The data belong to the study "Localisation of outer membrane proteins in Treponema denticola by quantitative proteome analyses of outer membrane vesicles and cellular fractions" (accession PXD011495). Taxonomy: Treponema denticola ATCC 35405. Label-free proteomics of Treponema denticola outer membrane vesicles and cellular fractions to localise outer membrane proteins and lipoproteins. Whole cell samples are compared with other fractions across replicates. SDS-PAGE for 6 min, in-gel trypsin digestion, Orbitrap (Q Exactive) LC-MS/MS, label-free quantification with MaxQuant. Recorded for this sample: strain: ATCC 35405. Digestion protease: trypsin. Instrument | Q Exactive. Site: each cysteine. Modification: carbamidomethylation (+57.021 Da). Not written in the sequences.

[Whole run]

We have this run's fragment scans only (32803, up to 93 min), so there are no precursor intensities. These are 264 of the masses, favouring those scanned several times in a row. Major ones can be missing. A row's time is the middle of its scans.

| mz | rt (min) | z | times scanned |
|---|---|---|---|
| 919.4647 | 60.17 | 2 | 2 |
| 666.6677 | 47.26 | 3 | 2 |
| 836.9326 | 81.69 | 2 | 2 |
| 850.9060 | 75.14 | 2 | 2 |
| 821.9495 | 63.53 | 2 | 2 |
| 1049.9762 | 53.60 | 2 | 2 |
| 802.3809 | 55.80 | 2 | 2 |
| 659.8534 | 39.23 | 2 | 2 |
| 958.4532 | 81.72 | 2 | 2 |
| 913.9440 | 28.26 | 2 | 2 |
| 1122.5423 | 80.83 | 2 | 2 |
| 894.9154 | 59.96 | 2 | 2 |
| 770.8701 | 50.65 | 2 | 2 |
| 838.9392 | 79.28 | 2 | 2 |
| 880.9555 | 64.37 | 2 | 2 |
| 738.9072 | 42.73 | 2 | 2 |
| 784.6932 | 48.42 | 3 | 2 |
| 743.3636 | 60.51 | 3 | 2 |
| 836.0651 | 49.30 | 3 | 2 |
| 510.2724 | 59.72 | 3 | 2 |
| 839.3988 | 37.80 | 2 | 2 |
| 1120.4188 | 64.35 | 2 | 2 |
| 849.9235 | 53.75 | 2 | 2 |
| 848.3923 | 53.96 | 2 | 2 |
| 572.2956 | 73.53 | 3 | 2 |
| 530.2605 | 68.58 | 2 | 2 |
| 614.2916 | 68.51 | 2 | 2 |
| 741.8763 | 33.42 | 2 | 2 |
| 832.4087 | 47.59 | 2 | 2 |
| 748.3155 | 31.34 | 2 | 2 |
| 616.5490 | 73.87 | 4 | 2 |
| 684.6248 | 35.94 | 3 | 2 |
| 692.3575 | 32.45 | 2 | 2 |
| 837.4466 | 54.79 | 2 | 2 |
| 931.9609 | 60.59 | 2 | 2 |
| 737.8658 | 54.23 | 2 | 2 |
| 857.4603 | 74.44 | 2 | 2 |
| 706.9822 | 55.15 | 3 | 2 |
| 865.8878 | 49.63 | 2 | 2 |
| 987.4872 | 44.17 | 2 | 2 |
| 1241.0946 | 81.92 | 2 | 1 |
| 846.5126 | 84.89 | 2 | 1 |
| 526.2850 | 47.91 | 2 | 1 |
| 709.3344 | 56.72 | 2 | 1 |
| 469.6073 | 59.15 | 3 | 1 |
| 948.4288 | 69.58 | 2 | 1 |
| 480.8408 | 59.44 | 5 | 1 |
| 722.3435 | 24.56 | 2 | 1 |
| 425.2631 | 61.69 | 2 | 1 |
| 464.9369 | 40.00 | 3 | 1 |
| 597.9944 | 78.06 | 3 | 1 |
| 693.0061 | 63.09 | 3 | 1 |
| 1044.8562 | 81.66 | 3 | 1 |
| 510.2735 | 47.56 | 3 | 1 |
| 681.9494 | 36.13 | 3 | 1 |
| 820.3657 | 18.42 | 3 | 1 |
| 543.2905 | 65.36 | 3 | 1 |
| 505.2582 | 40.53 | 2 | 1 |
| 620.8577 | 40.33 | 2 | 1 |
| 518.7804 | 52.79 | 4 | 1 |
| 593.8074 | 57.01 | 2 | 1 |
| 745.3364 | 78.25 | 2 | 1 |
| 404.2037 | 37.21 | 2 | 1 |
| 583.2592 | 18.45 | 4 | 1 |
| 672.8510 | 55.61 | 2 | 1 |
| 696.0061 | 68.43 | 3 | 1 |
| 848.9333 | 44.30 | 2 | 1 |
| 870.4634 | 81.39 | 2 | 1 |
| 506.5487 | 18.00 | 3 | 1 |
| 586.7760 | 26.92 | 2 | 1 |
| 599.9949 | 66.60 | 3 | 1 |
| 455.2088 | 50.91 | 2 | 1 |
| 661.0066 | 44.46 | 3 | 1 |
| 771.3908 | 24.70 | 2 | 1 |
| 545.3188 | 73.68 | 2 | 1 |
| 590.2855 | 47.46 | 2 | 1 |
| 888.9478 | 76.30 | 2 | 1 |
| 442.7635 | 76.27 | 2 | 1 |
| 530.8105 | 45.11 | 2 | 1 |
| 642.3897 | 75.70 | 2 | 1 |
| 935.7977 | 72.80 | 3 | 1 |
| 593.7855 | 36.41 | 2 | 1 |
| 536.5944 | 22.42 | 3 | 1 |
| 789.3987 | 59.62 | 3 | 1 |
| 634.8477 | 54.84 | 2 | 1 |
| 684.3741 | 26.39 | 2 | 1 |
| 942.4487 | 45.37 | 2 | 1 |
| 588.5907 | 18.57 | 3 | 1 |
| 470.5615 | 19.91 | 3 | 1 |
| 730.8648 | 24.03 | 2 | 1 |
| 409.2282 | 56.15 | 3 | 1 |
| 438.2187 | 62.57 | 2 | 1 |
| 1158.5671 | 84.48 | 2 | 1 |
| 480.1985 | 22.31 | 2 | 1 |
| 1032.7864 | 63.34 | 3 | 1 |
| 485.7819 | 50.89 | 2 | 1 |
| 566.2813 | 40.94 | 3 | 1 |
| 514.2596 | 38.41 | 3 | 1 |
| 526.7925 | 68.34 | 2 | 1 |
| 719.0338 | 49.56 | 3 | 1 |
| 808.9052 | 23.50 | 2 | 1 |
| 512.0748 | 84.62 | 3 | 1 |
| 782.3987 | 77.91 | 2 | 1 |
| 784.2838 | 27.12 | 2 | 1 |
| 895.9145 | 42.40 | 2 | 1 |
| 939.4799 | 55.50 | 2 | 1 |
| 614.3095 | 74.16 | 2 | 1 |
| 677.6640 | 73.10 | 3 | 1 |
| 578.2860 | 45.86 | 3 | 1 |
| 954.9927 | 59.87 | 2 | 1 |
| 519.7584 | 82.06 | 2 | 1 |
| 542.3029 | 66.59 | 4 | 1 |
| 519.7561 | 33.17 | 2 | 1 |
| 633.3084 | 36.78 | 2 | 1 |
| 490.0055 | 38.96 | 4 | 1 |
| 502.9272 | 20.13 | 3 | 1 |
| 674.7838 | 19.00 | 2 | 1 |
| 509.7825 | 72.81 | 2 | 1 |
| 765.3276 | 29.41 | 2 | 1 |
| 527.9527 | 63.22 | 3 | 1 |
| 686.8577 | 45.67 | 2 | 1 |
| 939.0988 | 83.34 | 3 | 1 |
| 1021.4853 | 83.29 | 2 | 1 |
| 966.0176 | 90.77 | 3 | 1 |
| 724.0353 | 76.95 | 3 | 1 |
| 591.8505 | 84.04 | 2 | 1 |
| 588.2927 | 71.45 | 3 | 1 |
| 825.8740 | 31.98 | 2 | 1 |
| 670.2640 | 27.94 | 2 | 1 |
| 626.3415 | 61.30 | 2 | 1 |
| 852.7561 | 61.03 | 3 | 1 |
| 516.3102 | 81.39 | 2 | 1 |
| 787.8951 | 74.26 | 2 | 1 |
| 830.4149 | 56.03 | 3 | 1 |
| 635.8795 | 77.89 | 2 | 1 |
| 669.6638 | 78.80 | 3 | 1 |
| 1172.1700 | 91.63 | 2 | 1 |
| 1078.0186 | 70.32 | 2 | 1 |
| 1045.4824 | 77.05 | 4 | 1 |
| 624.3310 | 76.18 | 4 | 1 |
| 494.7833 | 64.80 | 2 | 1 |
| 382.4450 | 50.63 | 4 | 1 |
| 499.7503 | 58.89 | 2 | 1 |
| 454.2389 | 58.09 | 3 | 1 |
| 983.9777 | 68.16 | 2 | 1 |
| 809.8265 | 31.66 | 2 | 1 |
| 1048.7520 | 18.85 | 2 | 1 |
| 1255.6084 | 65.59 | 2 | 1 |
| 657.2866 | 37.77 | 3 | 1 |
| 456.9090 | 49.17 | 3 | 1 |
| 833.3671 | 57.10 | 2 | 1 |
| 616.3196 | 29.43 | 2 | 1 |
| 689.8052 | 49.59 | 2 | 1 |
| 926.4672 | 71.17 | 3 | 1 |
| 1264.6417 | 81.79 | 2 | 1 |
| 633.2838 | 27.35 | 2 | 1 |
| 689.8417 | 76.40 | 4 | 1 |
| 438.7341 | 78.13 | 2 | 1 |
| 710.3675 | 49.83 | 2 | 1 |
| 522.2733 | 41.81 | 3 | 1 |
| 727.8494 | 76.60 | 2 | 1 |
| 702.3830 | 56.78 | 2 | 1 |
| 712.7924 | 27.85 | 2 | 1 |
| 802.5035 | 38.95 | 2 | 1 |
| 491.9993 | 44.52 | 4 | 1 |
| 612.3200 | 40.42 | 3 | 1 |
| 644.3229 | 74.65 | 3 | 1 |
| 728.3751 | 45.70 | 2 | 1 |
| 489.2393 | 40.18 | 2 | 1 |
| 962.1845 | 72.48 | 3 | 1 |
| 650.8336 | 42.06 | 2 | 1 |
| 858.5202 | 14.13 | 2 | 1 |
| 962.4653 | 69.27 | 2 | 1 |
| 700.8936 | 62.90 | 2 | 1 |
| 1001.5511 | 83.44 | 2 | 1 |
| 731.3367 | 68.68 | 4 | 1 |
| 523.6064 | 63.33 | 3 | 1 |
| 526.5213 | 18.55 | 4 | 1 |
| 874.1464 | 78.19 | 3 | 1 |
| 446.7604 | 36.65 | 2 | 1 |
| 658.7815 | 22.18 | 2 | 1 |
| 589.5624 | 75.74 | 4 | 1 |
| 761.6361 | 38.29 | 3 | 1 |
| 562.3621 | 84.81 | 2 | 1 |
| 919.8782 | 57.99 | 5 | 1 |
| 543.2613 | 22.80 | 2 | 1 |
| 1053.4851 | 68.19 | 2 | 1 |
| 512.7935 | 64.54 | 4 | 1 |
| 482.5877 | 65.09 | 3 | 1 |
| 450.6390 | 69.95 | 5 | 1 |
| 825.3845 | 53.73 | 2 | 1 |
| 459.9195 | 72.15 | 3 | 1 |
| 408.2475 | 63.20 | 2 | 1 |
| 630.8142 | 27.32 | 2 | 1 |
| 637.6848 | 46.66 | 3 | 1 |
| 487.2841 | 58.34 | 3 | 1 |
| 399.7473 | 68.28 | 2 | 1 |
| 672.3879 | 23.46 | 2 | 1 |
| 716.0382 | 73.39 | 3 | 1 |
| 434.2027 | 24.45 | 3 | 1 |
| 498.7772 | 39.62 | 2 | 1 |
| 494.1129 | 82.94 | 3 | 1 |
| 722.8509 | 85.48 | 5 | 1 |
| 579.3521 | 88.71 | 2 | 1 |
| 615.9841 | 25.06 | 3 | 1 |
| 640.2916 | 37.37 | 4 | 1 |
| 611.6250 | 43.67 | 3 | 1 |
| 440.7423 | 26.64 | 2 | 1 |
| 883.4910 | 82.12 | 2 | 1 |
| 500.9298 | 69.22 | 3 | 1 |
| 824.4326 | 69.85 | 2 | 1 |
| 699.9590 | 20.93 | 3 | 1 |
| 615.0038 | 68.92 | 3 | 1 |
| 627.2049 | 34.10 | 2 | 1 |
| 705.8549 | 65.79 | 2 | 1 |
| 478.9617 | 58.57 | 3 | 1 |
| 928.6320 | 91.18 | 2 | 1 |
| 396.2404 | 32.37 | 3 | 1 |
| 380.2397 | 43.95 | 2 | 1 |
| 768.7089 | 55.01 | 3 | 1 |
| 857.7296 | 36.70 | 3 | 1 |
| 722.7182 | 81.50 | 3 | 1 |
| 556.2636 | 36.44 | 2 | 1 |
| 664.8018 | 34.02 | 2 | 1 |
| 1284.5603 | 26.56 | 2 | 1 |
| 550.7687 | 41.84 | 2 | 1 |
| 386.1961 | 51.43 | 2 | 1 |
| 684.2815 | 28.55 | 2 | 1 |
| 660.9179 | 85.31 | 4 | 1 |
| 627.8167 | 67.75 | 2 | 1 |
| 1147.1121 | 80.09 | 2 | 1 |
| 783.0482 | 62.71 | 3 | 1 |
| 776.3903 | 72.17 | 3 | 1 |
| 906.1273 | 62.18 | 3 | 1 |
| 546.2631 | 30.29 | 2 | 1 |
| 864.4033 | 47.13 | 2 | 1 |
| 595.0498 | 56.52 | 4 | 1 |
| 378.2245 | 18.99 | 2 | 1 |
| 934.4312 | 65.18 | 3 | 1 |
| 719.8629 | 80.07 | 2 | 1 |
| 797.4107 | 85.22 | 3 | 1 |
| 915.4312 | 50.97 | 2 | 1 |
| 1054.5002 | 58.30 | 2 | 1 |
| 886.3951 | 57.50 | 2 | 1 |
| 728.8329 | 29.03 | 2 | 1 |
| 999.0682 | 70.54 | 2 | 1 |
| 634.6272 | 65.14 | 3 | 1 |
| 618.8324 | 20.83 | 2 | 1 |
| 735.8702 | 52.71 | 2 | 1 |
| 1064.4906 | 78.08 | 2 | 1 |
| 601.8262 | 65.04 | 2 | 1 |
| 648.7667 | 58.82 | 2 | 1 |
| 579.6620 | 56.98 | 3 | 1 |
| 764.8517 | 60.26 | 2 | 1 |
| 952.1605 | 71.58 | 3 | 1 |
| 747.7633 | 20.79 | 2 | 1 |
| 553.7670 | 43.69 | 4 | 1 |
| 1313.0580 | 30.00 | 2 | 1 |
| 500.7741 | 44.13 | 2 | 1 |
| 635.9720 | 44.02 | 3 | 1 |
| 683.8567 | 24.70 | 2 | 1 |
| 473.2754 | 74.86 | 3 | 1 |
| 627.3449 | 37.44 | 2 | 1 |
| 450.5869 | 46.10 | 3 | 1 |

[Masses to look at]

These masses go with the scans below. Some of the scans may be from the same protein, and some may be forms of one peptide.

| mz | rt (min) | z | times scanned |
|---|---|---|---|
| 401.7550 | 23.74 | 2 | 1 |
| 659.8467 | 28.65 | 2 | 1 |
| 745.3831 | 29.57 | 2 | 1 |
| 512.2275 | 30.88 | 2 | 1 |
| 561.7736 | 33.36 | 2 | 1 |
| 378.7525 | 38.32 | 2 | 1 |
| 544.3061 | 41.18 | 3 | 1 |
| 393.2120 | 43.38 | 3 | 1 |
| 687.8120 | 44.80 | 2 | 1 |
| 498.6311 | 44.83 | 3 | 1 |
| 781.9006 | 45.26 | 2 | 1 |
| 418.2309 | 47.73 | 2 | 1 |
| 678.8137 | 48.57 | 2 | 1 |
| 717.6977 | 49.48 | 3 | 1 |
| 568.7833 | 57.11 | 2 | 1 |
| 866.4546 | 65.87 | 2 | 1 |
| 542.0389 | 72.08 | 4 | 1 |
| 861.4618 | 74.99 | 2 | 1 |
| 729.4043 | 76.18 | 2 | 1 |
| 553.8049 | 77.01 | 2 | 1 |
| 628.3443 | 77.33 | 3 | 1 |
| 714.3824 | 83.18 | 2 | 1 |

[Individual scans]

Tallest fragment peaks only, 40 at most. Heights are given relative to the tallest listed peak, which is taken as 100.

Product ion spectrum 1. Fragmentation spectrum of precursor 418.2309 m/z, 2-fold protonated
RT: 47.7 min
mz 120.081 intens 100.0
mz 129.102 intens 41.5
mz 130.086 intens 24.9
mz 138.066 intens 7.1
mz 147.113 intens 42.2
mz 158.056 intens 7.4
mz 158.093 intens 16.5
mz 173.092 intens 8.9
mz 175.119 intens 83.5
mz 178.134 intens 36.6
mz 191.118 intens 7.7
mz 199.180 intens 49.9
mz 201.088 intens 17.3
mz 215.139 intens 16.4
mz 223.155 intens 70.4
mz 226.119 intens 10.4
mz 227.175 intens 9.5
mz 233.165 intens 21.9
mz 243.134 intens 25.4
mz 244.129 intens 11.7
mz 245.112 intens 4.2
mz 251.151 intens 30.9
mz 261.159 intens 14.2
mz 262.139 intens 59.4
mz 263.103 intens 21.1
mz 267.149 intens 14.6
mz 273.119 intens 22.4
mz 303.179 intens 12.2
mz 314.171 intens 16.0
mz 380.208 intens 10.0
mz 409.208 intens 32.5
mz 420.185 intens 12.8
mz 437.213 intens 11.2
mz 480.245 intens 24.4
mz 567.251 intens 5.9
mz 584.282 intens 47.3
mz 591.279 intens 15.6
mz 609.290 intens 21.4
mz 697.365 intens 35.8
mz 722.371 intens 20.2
Best hit: ILEAFDK (99%)
From: Lipoprotein, putative (TDE_0939, Q73P60)
Peak annotations: imm F (120.081) | y1-H2O (129.102) | y1-NH3 (130.086) | y1 (147.113) | a2 (199.180) | b2 (227.175) | y2-H2O (244.129) | y2-NH3 (245.112) | y2 (262.139) | int(LEA) (314.171) | y3 (409.208) | y4 (480.245) | y5-H2O (591.279) | y5 (609.290) | y6 (722.371)

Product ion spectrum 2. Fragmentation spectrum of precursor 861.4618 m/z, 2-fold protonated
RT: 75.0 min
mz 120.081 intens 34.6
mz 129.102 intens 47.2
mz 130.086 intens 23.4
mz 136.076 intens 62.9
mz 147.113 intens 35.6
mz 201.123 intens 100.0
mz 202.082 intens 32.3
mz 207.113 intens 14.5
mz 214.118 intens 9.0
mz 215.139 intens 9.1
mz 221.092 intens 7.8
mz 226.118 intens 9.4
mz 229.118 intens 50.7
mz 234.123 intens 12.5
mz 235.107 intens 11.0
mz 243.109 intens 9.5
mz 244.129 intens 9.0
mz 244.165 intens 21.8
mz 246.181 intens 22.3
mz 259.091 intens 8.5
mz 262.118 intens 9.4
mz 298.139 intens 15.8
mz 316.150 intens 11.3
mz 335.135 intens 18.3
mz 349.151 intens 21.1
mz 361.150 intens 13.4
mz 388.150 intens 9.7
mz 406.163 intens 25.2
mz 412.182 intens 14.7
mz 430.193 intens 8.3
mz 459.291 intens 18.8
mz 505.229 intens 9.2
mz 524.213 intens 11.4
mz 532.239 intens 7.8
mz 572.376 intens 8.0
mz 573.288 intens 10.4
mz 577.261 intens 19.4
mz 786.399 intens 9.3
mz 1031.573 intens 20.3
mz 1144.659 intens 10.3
Best hit: DLSNFLSEDKINVVK at M+1 (99%)
From: Lipoprotein, putative (TDE_0939, Q73P60)
Peak annotations: imm F (120.081) | y1-H2O (129.102) | y1-NH3 (130.086) | y1 (147.113) | a2 (201.123) | int(SN) (202.082) | int(NV) (214.118) | b2 (229.118) | int(NF-CO) (234.123) | int(DK) (244.129) | y2 (246.181) | int(NF) (262.118) | b3-H2O (298.139) | b3 (316.150) | int(SNF) (349.151) | b4-H2O (412.182) | b4 (430.193) | y4 (459.291) | y5 (572.376) | b5 (577.261) | y9 (1031.573) | y10 (1144.659)

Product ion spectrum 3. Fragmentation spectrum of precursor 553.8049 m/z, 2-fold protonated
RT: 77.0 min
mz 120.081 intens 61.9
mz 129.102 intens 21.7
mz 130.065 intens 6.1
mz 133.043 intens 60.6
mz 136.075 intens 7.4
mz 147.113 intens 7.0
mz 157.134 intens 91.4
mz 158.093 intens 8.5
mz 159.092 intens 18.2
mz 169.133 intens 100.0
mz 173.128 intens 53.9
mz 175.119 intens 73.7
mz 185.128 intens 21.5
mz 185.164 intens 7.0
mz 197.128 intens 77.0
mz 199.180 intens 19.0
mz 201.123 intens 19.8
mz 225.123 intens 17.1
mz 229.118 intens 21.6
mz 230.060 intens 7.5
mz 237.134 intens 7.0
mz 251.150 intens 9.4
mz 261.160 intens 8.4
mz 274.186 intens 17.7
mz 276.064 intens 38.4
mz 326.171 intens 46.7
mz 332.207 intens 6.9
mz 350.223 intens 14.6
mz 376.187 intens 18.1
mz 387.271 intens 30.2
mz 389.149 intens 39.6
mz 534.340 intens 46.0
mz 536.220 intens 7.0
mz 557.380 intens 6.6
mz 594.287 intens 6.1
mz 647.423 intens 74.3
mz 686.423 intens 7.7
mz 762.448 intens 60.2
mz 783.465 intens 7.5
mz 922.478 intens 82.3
Best hit: ALCDLFLVR (99%)
From: Uncharacterized protein (TDE_0063, Q73RM5)
Peak annotations: imm F (120.081) | imm C(cam) (133.043) | a2 (157.134) | y1-NH3 (158.093) | y1 (175.119) | b2 (185.128) | int(DL-CO) (201.123) | int(DL) (229.118) | int(LF) (261.160) | y2 (274.186) | int(CD) (276.064) | int(DLF) (376.187) | y3 (387.271) | int(LCD) (389.149) | y4 (534.340) | int(CDLF) (536.220) | y5 (647.423) | y6 (762.448) | y7 (922.478)

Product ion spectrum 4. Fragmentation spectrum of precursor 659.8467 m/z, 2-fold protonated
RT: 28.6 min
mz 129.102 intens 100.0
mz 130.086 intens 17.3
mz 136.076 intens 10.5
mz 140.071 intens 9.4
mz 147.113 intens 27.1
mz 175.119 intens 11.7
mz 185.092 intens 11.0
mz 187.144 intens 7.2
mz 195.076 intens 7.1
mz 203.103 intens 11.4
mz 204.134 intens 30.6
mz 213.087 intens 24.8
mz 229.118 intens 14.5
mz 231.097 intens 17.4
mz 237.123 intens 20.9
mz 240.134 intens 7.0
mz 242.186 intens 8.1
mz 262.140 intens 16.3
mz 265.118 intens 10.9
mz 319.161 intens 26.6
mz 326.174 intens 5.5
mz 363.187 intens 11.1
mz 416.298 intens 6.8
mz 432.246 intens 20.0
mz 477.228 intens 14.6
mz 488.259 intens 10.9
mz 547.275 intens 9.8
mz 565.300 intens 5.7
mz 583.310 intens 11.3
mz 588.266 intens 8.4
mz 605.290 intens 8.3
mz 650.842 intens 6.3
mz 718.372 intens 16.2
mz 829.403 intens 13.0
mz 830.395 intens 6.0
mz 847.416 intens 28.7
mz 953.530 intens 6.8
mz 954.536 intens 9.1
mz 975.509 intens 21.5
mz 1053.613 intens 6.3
Best hit: ETIKELQNTDK (99%)
From: Lipoprotein, putative (TDE_0939, Q73P60)
Peak annotations: y1-H2O (129.102) | y1-NH3 (130.086) | y1 (147.113) | a2 (203.103) | b2-H2O (213.087) | b2 (231.097) | int(IK) (242.186) | y2 (262.140) | b3-H2O (326.174) | y3 (363.187) | y4 (477.228) | y8²⁺ (488.259) | b5-H2O (583.310) | y5-NH3 (588.266) | y5 (605.290) | precursor-H2O²⁺ (650.842) | y6 (718.372) | y7-H2O (829.403) | y7-NH3 (830.395) | y7 (847.416) | y8 (975.509)

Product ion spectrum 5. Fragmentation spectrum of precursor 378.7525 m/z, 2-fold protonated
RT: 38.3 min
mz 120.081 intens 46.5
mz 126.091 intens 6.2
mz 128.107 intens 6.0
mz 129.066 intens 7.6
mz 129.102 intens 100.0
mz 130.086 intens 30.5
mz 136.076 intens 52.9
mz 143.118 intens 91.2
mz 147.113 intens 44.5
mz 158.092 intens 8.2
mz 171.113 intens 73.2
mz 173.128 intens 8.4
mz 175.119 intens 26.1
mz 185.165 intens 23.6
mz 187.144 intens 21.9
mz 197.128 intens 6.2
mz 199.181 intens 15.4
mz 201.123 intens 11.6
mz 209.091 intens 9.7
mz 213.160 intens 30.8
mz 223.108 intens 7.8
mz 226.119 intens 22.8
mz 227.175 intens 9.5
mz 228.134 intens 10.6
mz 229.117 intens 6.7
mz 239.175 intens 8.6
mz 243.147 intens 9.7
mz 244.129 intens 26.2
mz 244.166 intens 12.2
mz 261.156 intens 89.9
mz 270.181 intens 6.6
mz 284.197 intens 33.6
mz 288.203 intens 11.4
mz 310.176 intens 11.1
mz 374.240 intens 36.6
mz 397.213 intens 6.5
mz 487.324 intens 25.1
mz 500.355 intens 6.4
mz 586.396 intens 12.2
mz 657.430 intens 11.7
Best hit: VAVLINK (95%)
From: Uncharacterized protein (TDE_0063, Q73RM5)
Peak annotations: y1-H2O (129.102) | y1-NH3 (130.086) | a2 (143.118) | y1 (147.113) | b2 (171.113) | int(VL-CO) (185.165) | int(LI-CO) (199.181) | int(VL) (213.160) | int(LI) (227.175) | int(IN) (228.134) | y2-H2O (243.147) | y2-NH3 (244.129) | y4²⁺ (244.166) | y2 (261.156) | b3 (270.181) | int(AVL) (284.197) | y3 (374.240) | y4 (487.324) | y5 (586.396) | y6 (657.430)

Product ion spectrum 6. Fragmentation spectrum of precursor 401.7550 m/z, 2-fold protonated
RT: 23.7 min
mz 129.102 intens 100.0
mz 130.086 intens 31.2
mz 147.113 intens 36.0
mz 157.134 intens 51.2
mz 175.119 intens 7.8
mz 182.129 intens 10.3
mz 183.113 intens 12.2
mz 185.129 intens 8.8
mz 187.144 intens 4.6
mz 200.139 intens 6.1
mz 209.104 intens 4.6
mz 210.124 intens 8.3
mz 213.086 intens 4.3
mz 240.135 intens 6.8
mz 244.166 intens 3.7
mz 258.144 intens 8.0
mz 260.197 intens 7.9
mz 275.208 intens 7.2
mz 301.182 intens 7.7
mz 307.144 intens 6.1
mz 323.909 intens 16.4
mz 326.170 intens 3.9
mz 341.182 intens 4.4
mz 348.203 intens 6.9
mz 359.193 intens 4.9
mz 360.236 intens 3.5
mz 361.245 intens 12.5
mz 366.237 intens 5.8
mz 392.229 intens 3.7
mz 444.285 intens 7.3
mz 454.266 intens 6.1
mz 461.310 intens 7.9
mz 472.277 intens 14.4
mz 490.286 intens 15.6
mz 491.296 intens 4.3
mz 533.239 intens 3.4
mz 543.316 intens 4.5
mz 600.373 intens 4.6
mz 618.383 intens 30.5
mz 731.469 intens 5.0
Best hit: ALKETIK (98%)
From: Lipoprotein, putative (TDE_0939, Q73P60)
Peak annotations: y1-H2O (129.102) | y1-NH3 (130.086) | y1 (147.113) | a2 (157.134) | b2 (185.129) | int(KE-H2O) (240.135) | int(KE) (258.144) | y2 (260.197) | y5-NH3²⁺ (301.182) | int(KET-H2O) (341.182) | int(KET) (359.193) | y3 (361.245) | y6²⁺ (366.237) | y4-H2O (472.277) | y4 (490.286) | b5 (543.316) | y5-H2O (600.373) | y5 (618.383) | y6 (731.469)

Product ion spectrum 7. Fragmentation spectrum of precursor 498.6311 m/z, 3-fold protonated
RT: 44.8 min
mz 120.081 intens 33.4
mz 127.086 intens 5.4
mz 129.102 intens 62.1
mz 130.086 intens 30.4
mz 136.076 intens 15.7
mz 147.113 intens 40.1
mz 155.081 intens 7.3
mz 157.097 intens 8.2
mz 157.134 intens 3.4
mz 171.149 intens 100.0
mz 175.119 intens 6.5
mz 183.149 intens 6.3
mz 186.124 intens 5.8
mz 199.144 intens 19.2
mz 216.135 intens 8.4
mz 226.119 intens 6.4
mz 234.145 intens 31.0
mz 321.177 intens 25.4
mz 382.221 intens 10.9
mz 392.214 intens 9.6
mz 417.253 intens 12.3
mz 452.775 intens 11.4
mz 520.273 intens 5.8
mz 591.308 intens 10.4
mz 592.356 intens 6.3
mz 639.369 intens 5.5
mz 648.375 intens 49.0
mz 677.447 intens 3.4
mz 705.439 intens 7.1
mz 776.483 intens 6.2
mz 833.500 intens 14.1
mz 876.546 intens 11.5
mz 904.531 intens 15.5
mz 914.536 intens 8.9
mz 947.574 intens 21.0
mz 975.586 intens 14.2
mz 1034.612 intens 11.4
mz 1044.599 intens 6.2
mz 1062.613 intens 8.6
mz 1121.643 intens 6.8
Best hit: VVGPARPLLAGAASSK (99%)
From: Uncharacterized protein (TDE_0063, Q73RM5)
Peak annotations: int(GP-CO) (127.086) | y1-H2O (129.102) | y1-NH3 (130.086) | y1 (147.113) | int(GP) (155.081) | int(VG) (157.097) | a2 (171.149) | b2 (199.144) | y2-H2O (216.135) | int(GPA) (226.119) | y2 (234.145) | y3 (321.177) | int(GPAR) (382.221) | y4 (392.214) | y6 (520.273) | y7 (591.308) | y14-H2O²⁺ (639.369) | y14²⁺ (648.375) | y10 (914.536)

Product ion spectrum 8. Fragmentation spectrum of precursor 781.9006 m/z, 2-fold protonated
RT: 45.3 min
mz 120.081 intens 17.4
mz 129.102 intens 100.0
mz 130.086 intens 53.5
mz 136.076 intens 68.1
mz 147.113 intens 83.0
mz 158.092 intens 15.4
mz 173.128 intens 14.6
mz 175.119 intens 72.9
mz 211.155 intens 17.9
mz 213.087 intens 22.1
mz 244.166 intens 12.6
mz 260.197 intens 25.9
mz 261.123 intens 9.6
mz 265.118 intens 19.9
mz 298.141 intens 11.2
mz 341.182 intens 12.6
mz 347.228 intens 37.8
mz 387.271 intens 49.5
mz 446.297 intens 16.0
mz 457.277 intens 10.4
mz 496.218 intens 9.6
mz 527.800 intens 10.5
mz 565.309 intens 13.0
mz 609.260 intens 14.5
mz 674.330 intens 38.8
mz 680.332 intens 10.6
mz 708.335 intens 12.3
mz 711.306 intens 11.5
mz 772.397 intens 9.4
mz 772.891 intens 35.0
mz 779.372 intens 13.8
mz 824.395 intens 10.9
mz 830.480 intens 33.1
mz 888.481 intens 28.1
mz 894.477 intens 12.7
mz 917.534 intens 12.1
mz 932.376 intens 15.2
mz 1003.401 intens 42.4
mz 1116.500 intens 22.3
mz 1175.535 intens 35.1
Best hit: YEGGTHDTAAIVSLK at M+1 (99%)
From: Cysteine desulfurase (TDE_2052, Q73L14)
Peak annotations: y1-H2O (129.102) | y1-NH3 (130.086) | imm Y (136.076) | y1 (147.113) | y2 (260.197) | a2 (265.118) | y3 (347.228) | y4 (446.297) | y10²⁺ (527.800) | b14²⁺ (708.335) | precursor-H2O²⁺ (772.397) | precursor-NH3²⁺ (772.891) | y9 (917.534) | b9 (932.376) | b10 (1003.401) | b11 (1116.500)

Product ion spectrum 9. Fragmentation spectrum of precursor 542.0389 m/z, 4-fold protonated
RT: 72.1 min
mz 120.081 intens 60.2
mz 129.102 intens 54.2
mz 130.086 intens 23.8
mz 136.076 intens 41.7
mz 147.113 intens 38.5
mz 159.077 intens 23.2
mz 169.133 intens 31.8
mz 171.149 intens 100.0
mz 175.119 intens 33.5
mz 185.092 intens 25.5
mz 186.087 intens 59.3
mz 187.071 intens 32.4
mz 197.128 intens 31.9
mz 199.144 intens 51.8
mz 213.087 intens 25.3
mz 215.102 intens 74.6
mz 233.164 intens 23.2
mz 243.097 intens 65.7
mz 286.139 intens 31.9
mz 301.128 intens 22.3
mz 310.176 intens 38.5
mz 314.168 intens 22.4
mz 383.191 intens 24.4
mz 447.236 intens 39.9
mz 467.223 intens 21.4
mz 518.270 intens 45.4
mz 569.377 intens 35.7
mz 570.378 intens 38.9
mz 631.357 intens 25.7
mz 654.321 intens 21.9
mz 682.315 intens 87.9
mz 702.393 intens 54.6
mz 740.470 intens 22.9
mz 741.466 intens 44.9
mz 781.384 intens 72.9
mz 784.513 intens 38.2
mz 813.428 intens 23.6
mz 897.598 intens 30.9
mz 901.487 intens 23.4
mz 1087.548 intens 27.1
Best hit: LSHESGAVVVVDAAQAIAHYK (99%)
From: Cysteine desulfurase (TDE_2052, Q73L14)
Peak annotations: y1-H2O (129.102) | y1-NH3 (130.086) | imm Y (136.076) | y1 (147.113) | int(VDA) (286.139) | y2 (310.176) | int(VVD) (314.168) | y3 (447.236) | b4 (467.223) | y4 (518.270) | y5 (631.357) | a7 (654.321) | b7 (682.315) | y6 (702.393) | b8 (781.384) | y7-NH3 (813.428) | y8 (901.487) | y10 (1087.548)

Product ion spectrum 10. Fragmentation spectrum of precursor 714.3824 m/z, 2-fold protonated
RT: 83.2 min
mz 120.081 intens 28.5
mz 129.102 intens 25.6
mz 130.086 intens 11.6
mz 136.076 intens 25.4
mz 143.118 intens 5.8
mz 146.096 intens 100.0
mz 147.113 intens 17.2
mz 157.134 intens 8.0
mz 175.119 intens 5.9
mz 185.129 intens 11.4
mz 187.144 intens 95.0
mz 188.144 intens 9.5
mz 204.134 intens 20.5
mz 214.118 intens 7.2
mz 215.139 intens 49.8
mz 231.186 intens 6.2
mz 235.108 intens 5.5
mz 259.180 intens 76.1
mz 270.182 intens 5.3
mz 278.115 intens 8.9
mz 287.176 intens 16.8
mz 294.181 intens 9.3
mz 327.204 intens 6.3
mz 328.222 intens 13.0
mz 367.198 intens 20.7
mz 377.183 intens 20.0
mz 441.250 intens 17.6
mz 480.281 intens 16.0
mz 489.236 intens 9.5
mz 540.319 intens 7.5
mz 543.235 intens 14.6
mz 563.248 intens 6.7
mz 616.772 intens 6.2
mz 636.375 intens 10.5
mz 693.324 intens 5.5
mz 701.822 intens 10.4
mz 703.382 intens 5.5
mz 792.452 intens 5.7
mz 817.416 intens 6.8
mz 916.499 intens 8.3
Best hit: [Delta:H(2)C(2)]-IFSDFGVGVLYGK (90%)
From: Cysteine desulfurase (TDE_2052, Q73L14)
Peak annotations: imm F (120.081) | y1-H2O (129.102) | y1-NH3 (130.086) | imm Y (136.076) | y1 (147.113) | y2 (204.134) | int(GVG) (214.118) | a2 (259.180) | int(GVL) (270.182) | b2 (287.176) | y3 (367.198) | y4 (480.281) | b4 (489.236) | y6 (636.375) | b6 (693.324)

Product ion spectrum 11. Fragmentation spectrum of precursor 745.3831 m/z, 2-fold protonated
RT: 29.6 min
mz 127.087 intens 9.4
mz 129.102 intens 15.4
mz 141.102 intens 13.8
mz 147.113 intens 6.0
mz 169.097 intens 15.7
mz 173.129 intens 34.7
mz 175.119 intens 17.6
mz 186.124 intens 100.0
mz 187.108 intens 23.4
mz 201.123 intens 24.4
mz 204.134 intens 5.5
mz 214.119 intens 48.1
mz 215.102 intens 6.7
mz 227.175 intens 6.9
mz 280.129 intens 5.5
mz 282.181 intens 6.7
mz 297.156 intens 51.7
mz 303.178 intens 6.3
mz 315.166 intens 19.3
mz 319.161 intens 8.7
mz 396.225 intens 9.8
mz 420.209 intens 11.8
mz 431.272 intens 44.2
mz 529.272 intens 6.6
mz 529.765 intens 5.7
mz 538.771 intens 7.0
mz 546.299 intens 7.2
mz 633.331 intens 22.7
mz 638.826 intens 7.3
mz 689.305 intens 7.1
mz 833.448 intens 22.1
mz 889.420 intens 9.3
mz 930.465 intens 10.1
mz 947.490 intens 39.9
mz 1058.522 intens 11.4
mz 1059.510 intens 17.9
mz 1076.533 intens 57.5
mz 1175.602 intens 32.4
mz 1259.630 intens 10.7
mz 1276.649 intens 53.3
Best hit: NVTVENSLSDKQR (99%)
From: Uncharacterized protein (TDE_0063, Q73RM5)
Peak annotations: int(VT-CO) (173.129) | y1 (175.119) | a2 (186.124) | int(VT) (201.123) | b2 (214.119) | b3-H2O (297.156) | y2 (303.178) | b3 (315.166) | b4-H2O (396.225) | y3 (431.272) | y4-NH3 (529.272) | y9-H2O²⁺ (529.765) | y9²⁺ (538.771) | y4 (546.299) | y5 (633.331) | y11²⁺ (638.826) | y7 (833.448) | y8-NH3 (930.465) | y8 (947.490) | y9-H2O (1058.522) | y9 (1076.533) | y10 (1175.602) | y11-NH3 (1259.630) | y11 (1276.649)

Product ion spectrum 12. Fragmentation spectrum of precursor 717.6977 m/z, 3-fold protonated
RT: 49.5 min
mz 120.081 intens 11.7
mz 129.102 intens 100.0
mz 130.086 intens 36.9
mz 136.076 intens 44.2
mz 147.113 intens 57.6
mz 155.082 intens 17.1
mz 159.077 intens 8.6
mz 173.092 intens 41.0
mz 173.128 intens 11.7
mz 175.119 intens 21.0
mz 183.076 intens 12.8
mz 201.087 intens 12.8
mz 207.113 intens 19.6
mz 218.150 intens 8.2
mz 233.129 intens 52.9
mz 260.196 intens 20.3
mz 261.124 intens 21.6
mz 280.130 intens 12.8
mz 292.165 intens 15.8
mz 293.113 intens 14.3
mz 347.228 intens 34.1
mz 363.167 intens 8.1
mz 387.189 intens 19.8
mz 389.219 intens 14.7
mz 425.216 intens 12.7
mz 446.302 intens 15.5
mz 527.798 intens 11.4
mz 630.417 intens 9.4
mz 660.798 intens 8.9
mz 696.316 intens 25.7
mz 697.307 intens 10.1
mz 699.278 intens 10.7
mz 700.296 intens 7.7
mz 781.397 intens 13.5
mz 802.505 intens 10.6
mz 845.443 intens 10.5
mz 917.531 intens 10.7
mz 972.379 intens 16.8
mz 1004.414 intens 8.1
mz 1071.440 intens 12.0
Best hit: EAPYKYEGGTHDTAAIVSLK at M+1 (99%)
From: Cysteine desulfurase (TDE_2052, Q73L14)
Peak annotations: y1-H2O (129.102) | y1-NH3 (130.086) | imm Y (136.076) | y1 (147.113) | int(GT) (159.077) | a2 (173.092) | b2-H2O (183.076) | b2 (201.087) | int(PY-CO) (233.129) | y2 (260.196) | int(PY) (261.124) | b3-H2O (280.130) | int(YK) (292.165) | int(YE) (293.113) | y3 (347.228) | int(PYK) (389.219) | y4 (446.302) | y10²⁺ (527.798) | y6 (630.417) | y15²⁺ (781.397) | y8 (802.505) | y16²⁺ (845.443) | y9 (917.531)

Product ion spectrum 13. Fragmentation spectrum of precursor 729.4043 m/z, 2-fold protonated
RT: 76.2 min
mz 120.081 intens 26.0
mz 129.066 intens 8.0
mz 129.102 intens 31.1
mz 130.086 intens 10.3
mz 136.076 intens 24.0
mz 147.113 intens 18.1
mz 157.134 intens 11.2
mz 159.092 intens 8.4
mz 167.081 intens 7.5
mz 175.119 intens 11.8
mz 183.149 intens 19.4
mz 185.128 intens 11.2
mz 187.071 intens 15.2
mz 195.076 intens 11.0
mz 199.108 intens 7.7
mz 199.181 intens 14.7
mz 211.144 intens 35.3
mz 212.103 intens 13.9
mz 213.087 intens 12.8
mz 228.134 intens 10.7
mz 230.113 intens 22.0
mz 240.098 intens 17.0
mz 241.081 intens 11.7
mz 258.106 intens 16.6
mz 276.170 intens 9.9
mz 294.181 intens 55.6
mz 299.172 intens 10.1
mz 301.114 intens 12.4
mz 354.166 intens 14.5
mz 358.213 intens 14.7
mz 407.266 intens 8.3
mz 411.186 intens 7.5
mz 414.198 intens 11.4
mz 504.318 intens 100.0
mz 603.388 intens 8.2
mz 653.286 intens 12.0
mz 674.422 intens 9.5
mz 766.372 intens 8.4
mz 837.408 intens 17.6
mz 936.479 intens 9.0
Best hit: QELGENIAVPLFK (99%)
From: Lipoprotein, putative (TDE_0939, Q73P60)
Peak annotations: imm F (120.081) | y1-H2O (129.102) | y1-NH3 (130.086) | y1 (147.113) | int(IA-CO) (157.134) | int(PL-CO) (183.149) | int(IA) (185.128) | int(GE) (187.071) | int(PL) (211.144) | int(NI) (228.134) | a2 (230.113) | b2-H2O (240.098) | b2-NH3 (241.081) | b2 (258.106) | y2-H2O (276.170) | y2 (294.181) | int(NIA) (299.172) | int(GEN) (301.114) | b3-NH3 (354.166) | int(PLF) (358.213) | y3 (407.266) | b4-NH3 (411.186) | int(LGEN) (414.198) | y4 (504.318) | y5 (603.388) | b6-H2O (653.286) | y6 (674.422) | b7-H2O (766.372) | b8-H2O (837.408) | b9-H2O (936.479)

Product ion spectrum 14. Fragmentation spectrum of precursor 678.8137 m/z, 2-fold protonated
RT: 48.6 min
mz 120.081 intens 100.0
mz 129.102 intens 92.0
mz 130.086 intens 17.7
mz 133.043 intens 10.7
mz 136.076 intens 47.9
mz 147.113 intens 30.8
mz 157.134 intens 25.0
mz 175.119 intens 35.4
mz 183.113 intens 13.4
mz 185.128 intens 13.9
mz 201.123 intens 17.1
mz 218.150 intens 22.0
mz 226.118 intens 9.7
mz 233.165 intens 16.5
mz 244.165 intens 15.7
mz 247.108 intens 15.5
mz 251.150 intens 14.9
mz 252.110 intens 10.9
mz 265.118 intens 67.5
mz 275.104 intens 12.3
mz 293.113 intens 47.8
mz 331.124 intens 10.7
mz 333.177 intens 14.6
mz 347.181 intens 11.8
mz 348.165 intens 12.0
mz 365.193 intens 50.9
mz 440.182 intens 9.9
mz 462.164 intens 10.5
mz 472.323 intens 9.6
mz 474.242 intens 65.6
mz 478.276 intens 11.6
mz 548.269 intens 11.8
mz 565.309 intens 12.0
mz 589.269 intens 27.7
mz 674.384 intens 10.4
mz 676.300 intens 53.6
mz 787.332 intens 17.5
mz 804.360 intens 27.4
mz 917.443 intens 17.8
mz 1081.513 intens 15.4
Best hit: EYFLQSN[Deamidated]GNAGR (99%)
From: Cysteine desulfurase (TDE_2052, Q73L14)
Peak annotations: imm F (120.081) | imm Y (136.076) | y1 (175.119) | a2 (265.118) | b2-H2O (275.104) | b2 (293.113) | int(QSN[Deamidated]) (331.124) | b3 (440.182) | y5 (474.242) | y6 (589.269) | y7 (676.300) | y8-NH3 (787.332) | y8 (804.360) | y9 (917.443)

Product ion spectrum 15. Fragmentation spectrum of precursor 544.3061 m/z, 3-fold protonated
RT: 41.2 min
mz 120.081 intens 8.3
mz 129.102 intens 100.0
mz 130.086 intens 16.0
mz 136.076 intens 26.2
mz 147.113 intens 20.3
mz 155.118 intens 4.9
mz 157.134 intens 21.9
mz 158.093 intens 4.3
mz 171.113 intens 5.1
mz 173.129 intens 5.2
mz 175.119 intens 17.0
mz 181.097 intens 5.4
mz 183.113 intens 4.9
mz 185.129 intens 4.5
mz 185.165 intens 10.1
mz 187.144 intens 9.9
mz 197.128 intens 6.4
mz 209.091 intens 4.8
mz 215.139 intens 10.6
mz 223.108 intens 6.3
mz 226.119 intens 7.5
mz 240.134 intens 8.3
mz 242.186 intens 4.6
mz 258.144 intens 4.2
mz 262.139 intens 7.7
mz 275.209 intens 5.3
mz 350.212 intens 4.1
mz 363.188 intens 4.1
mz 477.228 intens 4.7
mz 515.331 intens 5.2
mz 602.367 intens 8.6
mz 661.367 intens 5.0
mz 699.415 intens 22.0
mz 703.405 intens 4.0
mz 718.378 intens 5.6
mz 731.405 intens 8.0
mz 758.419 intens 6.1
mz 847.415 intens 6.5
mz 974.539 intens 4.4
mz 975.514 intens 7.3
Relative to scan 4, the neutral mass is about 312.22 Da heavier. Recurring here: that scan's y1, y2, y3, y4, y6, y7 and y8.
Best hit: ALKETIKELQNTDK (99%)
From: Lipoprotein, putative (TDE_0939, Q73P60)
Peak annotations: y1-H2O (129.102) | y1-NH3 (130.086) | y1 (147.113) | a2 (157.134) | b2 (185.129) | y2 (262.139) | y3 (363.188) | y4 (477.228) | y6 (718.378) | y7 (847.415) | y8 (975.514)

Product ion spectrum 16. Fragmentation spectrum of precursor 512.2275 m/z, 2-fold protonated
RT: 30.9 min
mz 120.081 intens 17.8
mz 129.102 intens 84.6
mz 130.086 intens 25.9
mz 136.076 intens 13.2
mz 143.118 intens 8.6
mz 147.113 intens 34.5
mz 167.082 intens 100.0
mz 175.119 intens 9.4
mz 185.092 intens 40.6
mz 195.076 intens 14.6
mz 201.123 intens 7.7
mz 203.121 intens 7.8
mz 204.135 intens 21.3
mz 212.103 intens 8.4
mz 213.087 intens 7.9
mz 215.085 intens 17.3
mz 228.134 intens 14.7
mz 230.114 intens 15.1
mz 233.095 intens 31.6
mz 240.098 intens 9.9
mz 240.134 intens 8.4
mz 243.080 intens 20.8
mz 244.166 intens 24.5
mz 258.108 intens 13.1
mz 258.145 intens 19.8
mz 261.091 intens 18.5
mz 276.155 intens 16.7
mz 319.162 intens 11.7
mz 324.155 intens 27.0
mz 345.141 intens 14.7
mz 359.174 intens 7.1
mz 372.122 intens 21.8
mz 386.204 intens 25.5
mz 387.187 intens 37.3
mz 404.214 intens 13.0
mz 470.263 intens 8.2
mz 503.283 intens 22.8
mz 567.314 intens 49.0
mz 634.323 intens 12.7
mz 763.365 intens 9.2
Best hit: EMEMVQEK (99%)
From: Lipoprotein, putative (TDE_0939, Q73P60)
Peak annotations: y1-H2O (129.102) | y1-NH3 (130.086) | y1 (147.113) | a2 (233.095) | b2-H2O (243.080) | y2-H2O (258.145) | b2 (261.091) | y2 (276.155) | int(MVQ) (359.174) | b3-H2O (372.122) | y3-H2O (386.204) | y3-NH3 (387.187) | y3 (404.214) | y4 (503.283) | y5 (634.323) | y6 (763.365)

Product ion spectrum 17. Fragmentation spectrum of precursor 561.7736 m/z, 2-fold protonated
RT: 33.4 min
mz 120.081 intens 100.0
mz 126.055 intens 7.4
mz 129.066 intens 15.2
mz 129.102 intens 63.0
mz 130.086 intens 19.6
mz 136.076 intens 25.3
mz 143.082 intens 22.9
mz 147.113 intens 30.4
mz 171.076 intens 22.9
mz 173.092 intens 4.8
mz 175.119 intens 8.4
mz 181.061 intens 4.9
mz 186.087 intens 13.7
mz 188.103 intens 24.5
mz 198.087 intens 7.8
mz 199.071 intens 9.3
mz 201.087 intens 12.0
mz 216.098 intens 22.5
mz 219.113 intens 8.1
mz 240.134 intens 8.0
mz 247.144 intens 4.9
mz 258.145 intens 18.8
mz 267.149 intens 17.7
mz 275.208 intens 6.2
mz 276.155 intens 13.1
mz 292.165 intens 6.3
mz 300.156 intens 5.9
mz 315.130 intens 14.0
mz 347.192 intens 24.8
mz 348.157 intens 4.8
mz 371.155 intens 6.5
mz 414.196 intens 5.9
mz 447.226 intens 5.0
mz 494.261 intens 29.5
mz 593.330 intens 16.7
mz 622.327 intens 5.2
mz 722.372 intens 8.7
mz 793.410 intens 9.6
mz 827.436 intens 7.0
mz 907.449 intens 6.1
Best hit: NTNAEVFAEK (99%)
From: Uncharacterized protein (TDE_0063, Q73RM5)
Peak annotations: imm F (120.081) | y1-H2O (129.102) | y1-NH3 (130.086) | y1 (147.113) | int(AE-CO) (173.092) | int(NA) (186.087) | a2 (188.103) | b2-H2O (198.087) | b2-NH3 (199.071) | int(AE) (201.087) | b2 (216.098) | int(FA) (219.113) | int(VF) (247.144) | y2-H2O (258.145) | y2 (276.155) | int(AEV) (300.156) | int(NAE) (315.130) | y3 (347.192) | int(FAE) (348.157) | int(NAEV) (414.196) | int(AEVF) (447.226) | y4 (494.261) | y5 (593.330) | y6 (722.372) | y7 (793.410) | y8 (907.449)

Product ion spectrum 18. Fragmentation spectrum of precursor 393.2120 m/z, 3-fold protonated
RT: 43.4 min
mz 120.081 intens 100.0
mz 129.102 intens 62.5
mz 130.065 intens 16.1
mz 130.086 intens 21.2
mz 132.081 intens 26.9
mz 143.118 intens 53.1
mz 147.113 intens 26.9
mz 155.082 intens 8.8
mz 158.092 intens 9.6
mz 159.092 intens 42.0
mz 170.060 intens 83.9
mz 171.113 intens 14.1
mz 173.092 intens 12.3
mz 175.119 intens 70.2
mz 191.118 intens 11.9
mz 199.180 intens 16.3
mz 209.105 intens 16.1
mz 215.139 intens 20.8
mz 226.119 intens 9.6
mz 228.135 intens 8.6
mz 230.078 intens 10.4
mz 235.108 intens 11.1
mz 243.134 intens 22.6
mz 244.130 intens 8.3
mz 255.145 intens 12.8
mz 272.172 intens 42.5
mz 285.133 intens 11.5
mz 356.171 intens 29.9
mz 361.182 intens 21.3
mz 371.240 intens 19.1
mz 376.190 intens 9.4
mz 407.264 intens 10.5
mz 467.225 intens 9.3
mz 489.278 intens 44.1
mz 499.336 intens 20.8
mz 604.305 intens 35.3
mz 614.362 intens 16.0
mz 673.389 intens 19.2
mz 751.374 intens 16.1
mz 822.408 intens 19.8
Compared with scan 1, the neutral mass is about 342.17 Da heavier. Moved by the same mass: that scan's y1 to 489.278 (y4 here), y2 to 604.305 (y5 here), y3 to 751.374 (y6 here), y4 to 822.408 (y7 here).
Best hit: ILEAFDKADR (99%)
From: Lipoprotein, putative (TDE_0939, Q73P60)
Peak annotations: imm F (120.081) | y1-NH3 (158.092) | y1 (175.119) | a2 (199.180) | y3 (361.182) | y6²⁺ (376.190) | y8-H2O²⁺ (467.225) | y4 (489.278) | y5 (604.305) | y6 (751.374) | y7 (822.408)

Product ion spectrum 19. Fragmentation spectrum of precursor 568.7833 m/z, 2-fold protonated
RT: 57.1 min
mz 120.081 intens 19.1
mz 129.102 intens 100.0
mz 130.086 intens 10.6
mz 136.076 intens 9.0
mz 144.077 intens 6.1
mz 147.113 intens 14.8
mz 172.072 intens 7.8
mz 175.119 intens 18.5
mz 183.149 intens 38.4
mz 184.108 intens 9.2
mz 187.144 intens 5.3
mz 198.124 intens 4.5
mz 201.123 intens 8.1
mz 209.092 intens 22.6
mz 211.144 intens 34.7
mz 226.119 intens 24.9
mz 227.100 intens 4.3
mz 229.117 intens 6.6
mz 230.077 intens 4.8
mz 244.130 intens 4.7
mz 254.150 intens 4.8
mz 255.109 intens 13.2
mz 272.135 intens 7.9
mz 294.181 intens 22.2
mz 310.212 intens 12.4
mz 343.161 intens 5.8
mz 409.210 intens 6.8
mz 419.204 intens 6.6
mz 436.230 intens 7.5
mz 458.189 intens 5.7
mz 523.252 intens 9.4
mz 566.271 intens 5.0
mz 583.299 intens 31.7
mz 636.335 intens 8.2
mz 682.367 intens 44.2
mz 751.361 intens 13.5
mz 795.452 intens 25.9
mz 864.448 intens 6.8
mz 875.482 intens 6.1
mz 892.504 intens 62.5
Best hit: NGTLDINDFK (99%)
From: Cysteine desulfurase (TDE_2052, Q73L14)
Peak annotations: imm F (120.081) | y1-H2O (129.102) | y1-NH3 (130.086) | a2 (144.077) | y1 (147.113) | b2 (172.072) | b3-H2O (255.109) | y2 (294.181) | int(DIN) (343.161) | y3 (409.210) | int(DIND) (458.189) | y4 (523.252) | y5 (636.335) | y6 (751.361) | y7 (864.448)

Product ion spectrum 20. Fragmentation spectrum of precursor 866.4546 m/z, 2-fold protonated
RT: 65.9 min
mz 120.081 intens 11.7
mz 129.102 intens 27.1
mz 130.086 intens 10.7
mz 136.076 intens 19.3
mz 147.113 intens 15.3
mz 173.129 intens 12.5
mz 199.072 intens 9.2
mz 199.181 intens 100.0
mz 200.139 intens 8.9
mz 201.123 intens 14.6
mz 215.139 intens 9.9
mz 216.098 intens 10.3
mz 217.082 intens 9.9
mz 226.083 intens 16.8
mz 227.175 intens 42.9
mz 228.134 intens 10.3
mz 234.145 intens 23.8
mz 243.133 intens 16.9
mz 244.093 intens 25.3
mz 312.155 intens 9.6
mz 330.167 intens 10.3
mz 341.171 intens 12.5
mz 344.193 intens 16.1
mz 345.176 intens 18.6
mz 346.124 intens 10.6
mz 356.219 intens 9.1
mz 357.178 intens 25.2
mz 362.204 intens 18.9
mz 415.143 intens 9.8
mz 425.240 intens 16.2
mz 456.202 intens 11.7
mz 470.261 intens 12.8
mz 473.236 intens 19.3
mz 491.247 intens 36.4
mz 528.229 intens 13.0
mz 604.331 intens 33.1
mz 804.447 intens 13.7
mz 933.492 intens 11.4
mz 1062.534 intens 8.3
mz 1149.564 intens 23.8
Best hit: LIENLSEESIIEQSK (99%)
From: Uncharacterized protein (TDE_0063, Q73RM5)
Peak annotations: y1-H2O (129.102) | y1-NH3 (130.086) | y1 (147.113) | int(LS-CO) (173.129) | int(SE-H2O) (199.072) | a2 (199.181) | int(NL-CO) (200.139) | int(LS) (201.123) | int(IE-CO) (215.139) | int(QS) (216.098) | int(SE) (217.082) | int(EN-H2O) (226.083) | b2 (227.175) | int(NL) (228.134) | y2 (234.145) | int(IE) (243.133) | int(EN) (244.093) | int(LSE-H2O) (312.155) | int(LSE) (330.167) | y3-H2O (344.193) | y3-NH3 (345.176) | int(SEE) (346.124) | b3 (356.219) | int(IEN) (357.178) | y3 (362.204) | b4 (470.261) | y4-H2O (473.236) | y4 (491.247) | y5 (604.331) | y7 (804.447) | y8 (933.492) | y9 (1062.534) | y10 (1149.564)

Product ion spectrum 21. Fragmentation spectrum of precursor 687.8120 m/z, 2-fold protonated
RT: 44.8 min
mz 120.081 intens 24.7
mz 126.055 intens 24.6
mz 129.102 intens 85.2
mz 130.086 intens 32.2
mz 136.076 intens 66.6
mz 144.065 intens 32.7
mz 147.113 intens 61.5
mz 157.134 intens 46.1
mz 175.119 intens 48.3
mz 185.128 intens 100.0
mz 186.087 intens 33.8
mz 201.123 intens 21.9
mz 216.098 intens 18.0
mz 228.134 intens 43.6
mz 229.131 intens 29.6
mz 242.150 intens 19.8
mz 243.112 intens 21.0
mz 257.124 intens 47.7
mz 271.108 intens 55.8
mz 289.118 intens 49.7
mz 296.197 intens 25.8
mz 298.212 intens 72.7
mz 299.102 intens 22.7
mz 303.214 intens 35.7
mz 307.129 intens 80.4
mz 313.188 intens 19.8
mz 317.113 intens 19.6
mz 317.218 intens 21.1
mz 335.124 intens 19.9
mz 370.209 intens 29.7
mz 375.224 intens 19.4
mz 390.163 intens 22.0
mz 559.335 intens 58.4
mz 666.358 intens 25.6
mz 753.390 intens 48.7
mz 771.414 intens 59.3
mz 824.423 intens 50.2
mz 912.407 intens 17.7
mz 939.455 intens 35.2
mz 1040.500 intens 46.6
Best hit: unknown

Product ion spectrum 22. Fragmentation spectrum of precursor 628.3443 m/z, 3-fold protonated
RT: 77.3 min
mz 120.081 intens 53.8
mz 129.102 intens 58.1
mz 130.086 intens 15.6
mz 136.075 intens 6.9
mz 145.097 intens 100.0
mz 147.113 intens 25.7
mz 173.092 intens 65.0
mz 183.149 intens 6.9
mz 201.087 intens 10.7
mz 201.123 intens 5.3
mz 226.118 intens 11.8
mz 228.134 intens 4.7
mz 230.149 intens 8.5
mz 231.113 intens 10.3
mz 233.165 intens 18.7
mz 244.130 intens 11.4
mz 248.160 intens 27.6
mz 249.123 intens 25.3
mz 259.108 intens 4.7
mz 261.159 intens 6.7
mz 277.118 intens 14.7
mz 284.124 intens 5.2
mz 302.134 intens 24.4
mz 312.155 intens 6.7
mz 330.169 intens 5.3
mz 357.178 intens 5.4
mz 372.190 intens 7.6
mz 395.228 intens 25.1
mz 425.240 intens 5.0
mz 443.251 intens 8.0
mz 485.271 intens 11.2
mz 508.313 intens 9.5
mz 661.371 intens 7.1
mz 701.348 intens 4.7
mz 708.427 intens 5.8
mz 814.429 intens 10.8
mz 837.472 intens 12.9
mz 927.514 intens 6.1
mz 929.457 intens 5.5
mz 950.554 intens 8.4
Best hit: TAEFIGADKIESIIFTK (99%)
From: Cysteine desulfurase (TDE_2052, Q73L14)
Peak annotations: imm F (120.081) | y1-H2O (129.102) | y1-NH3 (130.086) | a2 (145.097) | y1 (147.113) | b2 (173.092) | int(AE) (201.087) | int(SI) (201.123) | y2-H2O (230.149) | int(FT-H2O) (231.113) | int(FI-CO) (233.165) | int(DK) (244.130) | y2 (248.160) | int(FT) (249.123) | int(EF-H2O) (259.108) | int(FI) (261.159) | int(EF) (277.118) | b3-H2O (284.124) | b3 (302.134) | int(IGAD) (357.178) | int(GADK) (372.190) | y3 (395.228) | int(IESI) (443.251) | y4 (508.313) | y12²⁺ (661.371) | y6 (708.427) | y7 (837.472) | y8 (950.554)

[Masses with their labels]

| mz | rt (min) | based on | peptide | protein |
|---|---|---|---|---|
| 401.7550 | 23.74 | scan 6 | ALKETIK | Lipoprotein, putative (Q73P60) |
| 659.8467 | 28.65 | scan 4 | ETIKELQNTDK | Lipoprotein, putative (Q73P60) |
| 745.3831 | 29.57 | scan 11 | NVTVENSLSDKQR | Uncharacterized protein (Q73RM5) |
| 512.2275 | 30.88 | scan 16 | EMEMVQEK | Lipoprotein, putative (Q73P60) |
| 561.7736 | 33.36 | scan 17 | NTNAEVFAEK | Uncharacterized protein (Q73RM5) |
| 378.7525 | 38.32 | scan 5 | VAVLINK | Uncharacterized protein (Q73RM5) |
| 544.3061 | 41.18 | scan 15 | ALKETIKELQNTDK | Lipoprotein, putative (Q73P60) |
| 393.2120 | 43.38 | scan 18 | ILEAFDKADR | Lipoprotein, putative (Q73P60) |
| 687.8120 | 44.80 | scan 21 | unlabelled | - |
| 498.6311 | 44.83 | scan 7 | VVGPARPLLAGAASSK | Uncharacterized protein (Q73RM5) |
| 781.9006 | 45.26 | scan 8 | YEGGTHDTAAIVSLK at M+1 | Cysteine desulfurase (Q73L14) |
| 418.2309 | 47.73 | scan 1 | ILEAFDK | Lipoprotein, putative (Q73P60) |
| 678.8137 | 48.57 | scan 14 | EYFLQSN[Deamidated]GNAGR | Cysteine desulfurase (Q73L14) |
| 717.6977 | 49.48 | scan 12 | EAPYKYEGGTHDTAAIVSLK at M+1 | Cysteine desulfurase (Q73L14) |
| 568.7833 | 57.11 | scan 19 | NGTLDINDFK | Cysteine desulfurase (Q73L14) |
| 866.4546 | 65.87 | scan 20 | LIENLSEESIIEQSK | Uncharacterized protein (Q73RM5) |
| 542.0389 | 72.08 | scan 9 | LSHESGAVVVVDAAQAIAHYK | Cysteine desulfurase (Q73L14) |
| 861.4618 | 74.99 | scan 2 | DLSNFLSEDKINVVK at M+1 | Lipoprotein, putative (Q73P60) |
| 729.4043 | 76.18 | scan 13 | QELGENIAVPLFK | Lipoprotein, putative (Q73P60) |
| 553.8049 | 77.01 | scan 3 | ALCDLFLVR | Uncharacterized protein (Q73RM5) |
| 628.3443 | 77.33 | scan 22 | TAEFIGADKIESIIFTK | Cysteine desulfurase (Q73L14) |
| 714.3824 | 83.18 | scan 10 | [Delta:H(2)C(2)]-IFSDFGVGVLYGK | Cysteine desulfurase (Q73L14) |

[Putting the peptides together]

- Scans 1, 2, 4, 6, 13, 15, 16 and 18: 8 peptides of Lipoprotein, putative (TDE_0939, Q73P60). These scans cover residues 79-88, 98-105, 121-148 and 211-224 of its 311 residues.
- Scans 3, 5, 7, 11, 17 and 20: 6 peptides of Uncharacterized protein (TDE_0063, Q73RM5). These scans cover residues 67-82, 86-98, 100-124, 301-307 and 359-367 of its 511 residues.
- Scans 8, 9, 10, 12, 14, 19 and 22: 7 peptides of Cysteine desulfurase (TDE_2052, Q73L14). These scans cover residues 36-47, 67-83, 140-149, 180-200, 218-230 and 259-278 of its 400 residues.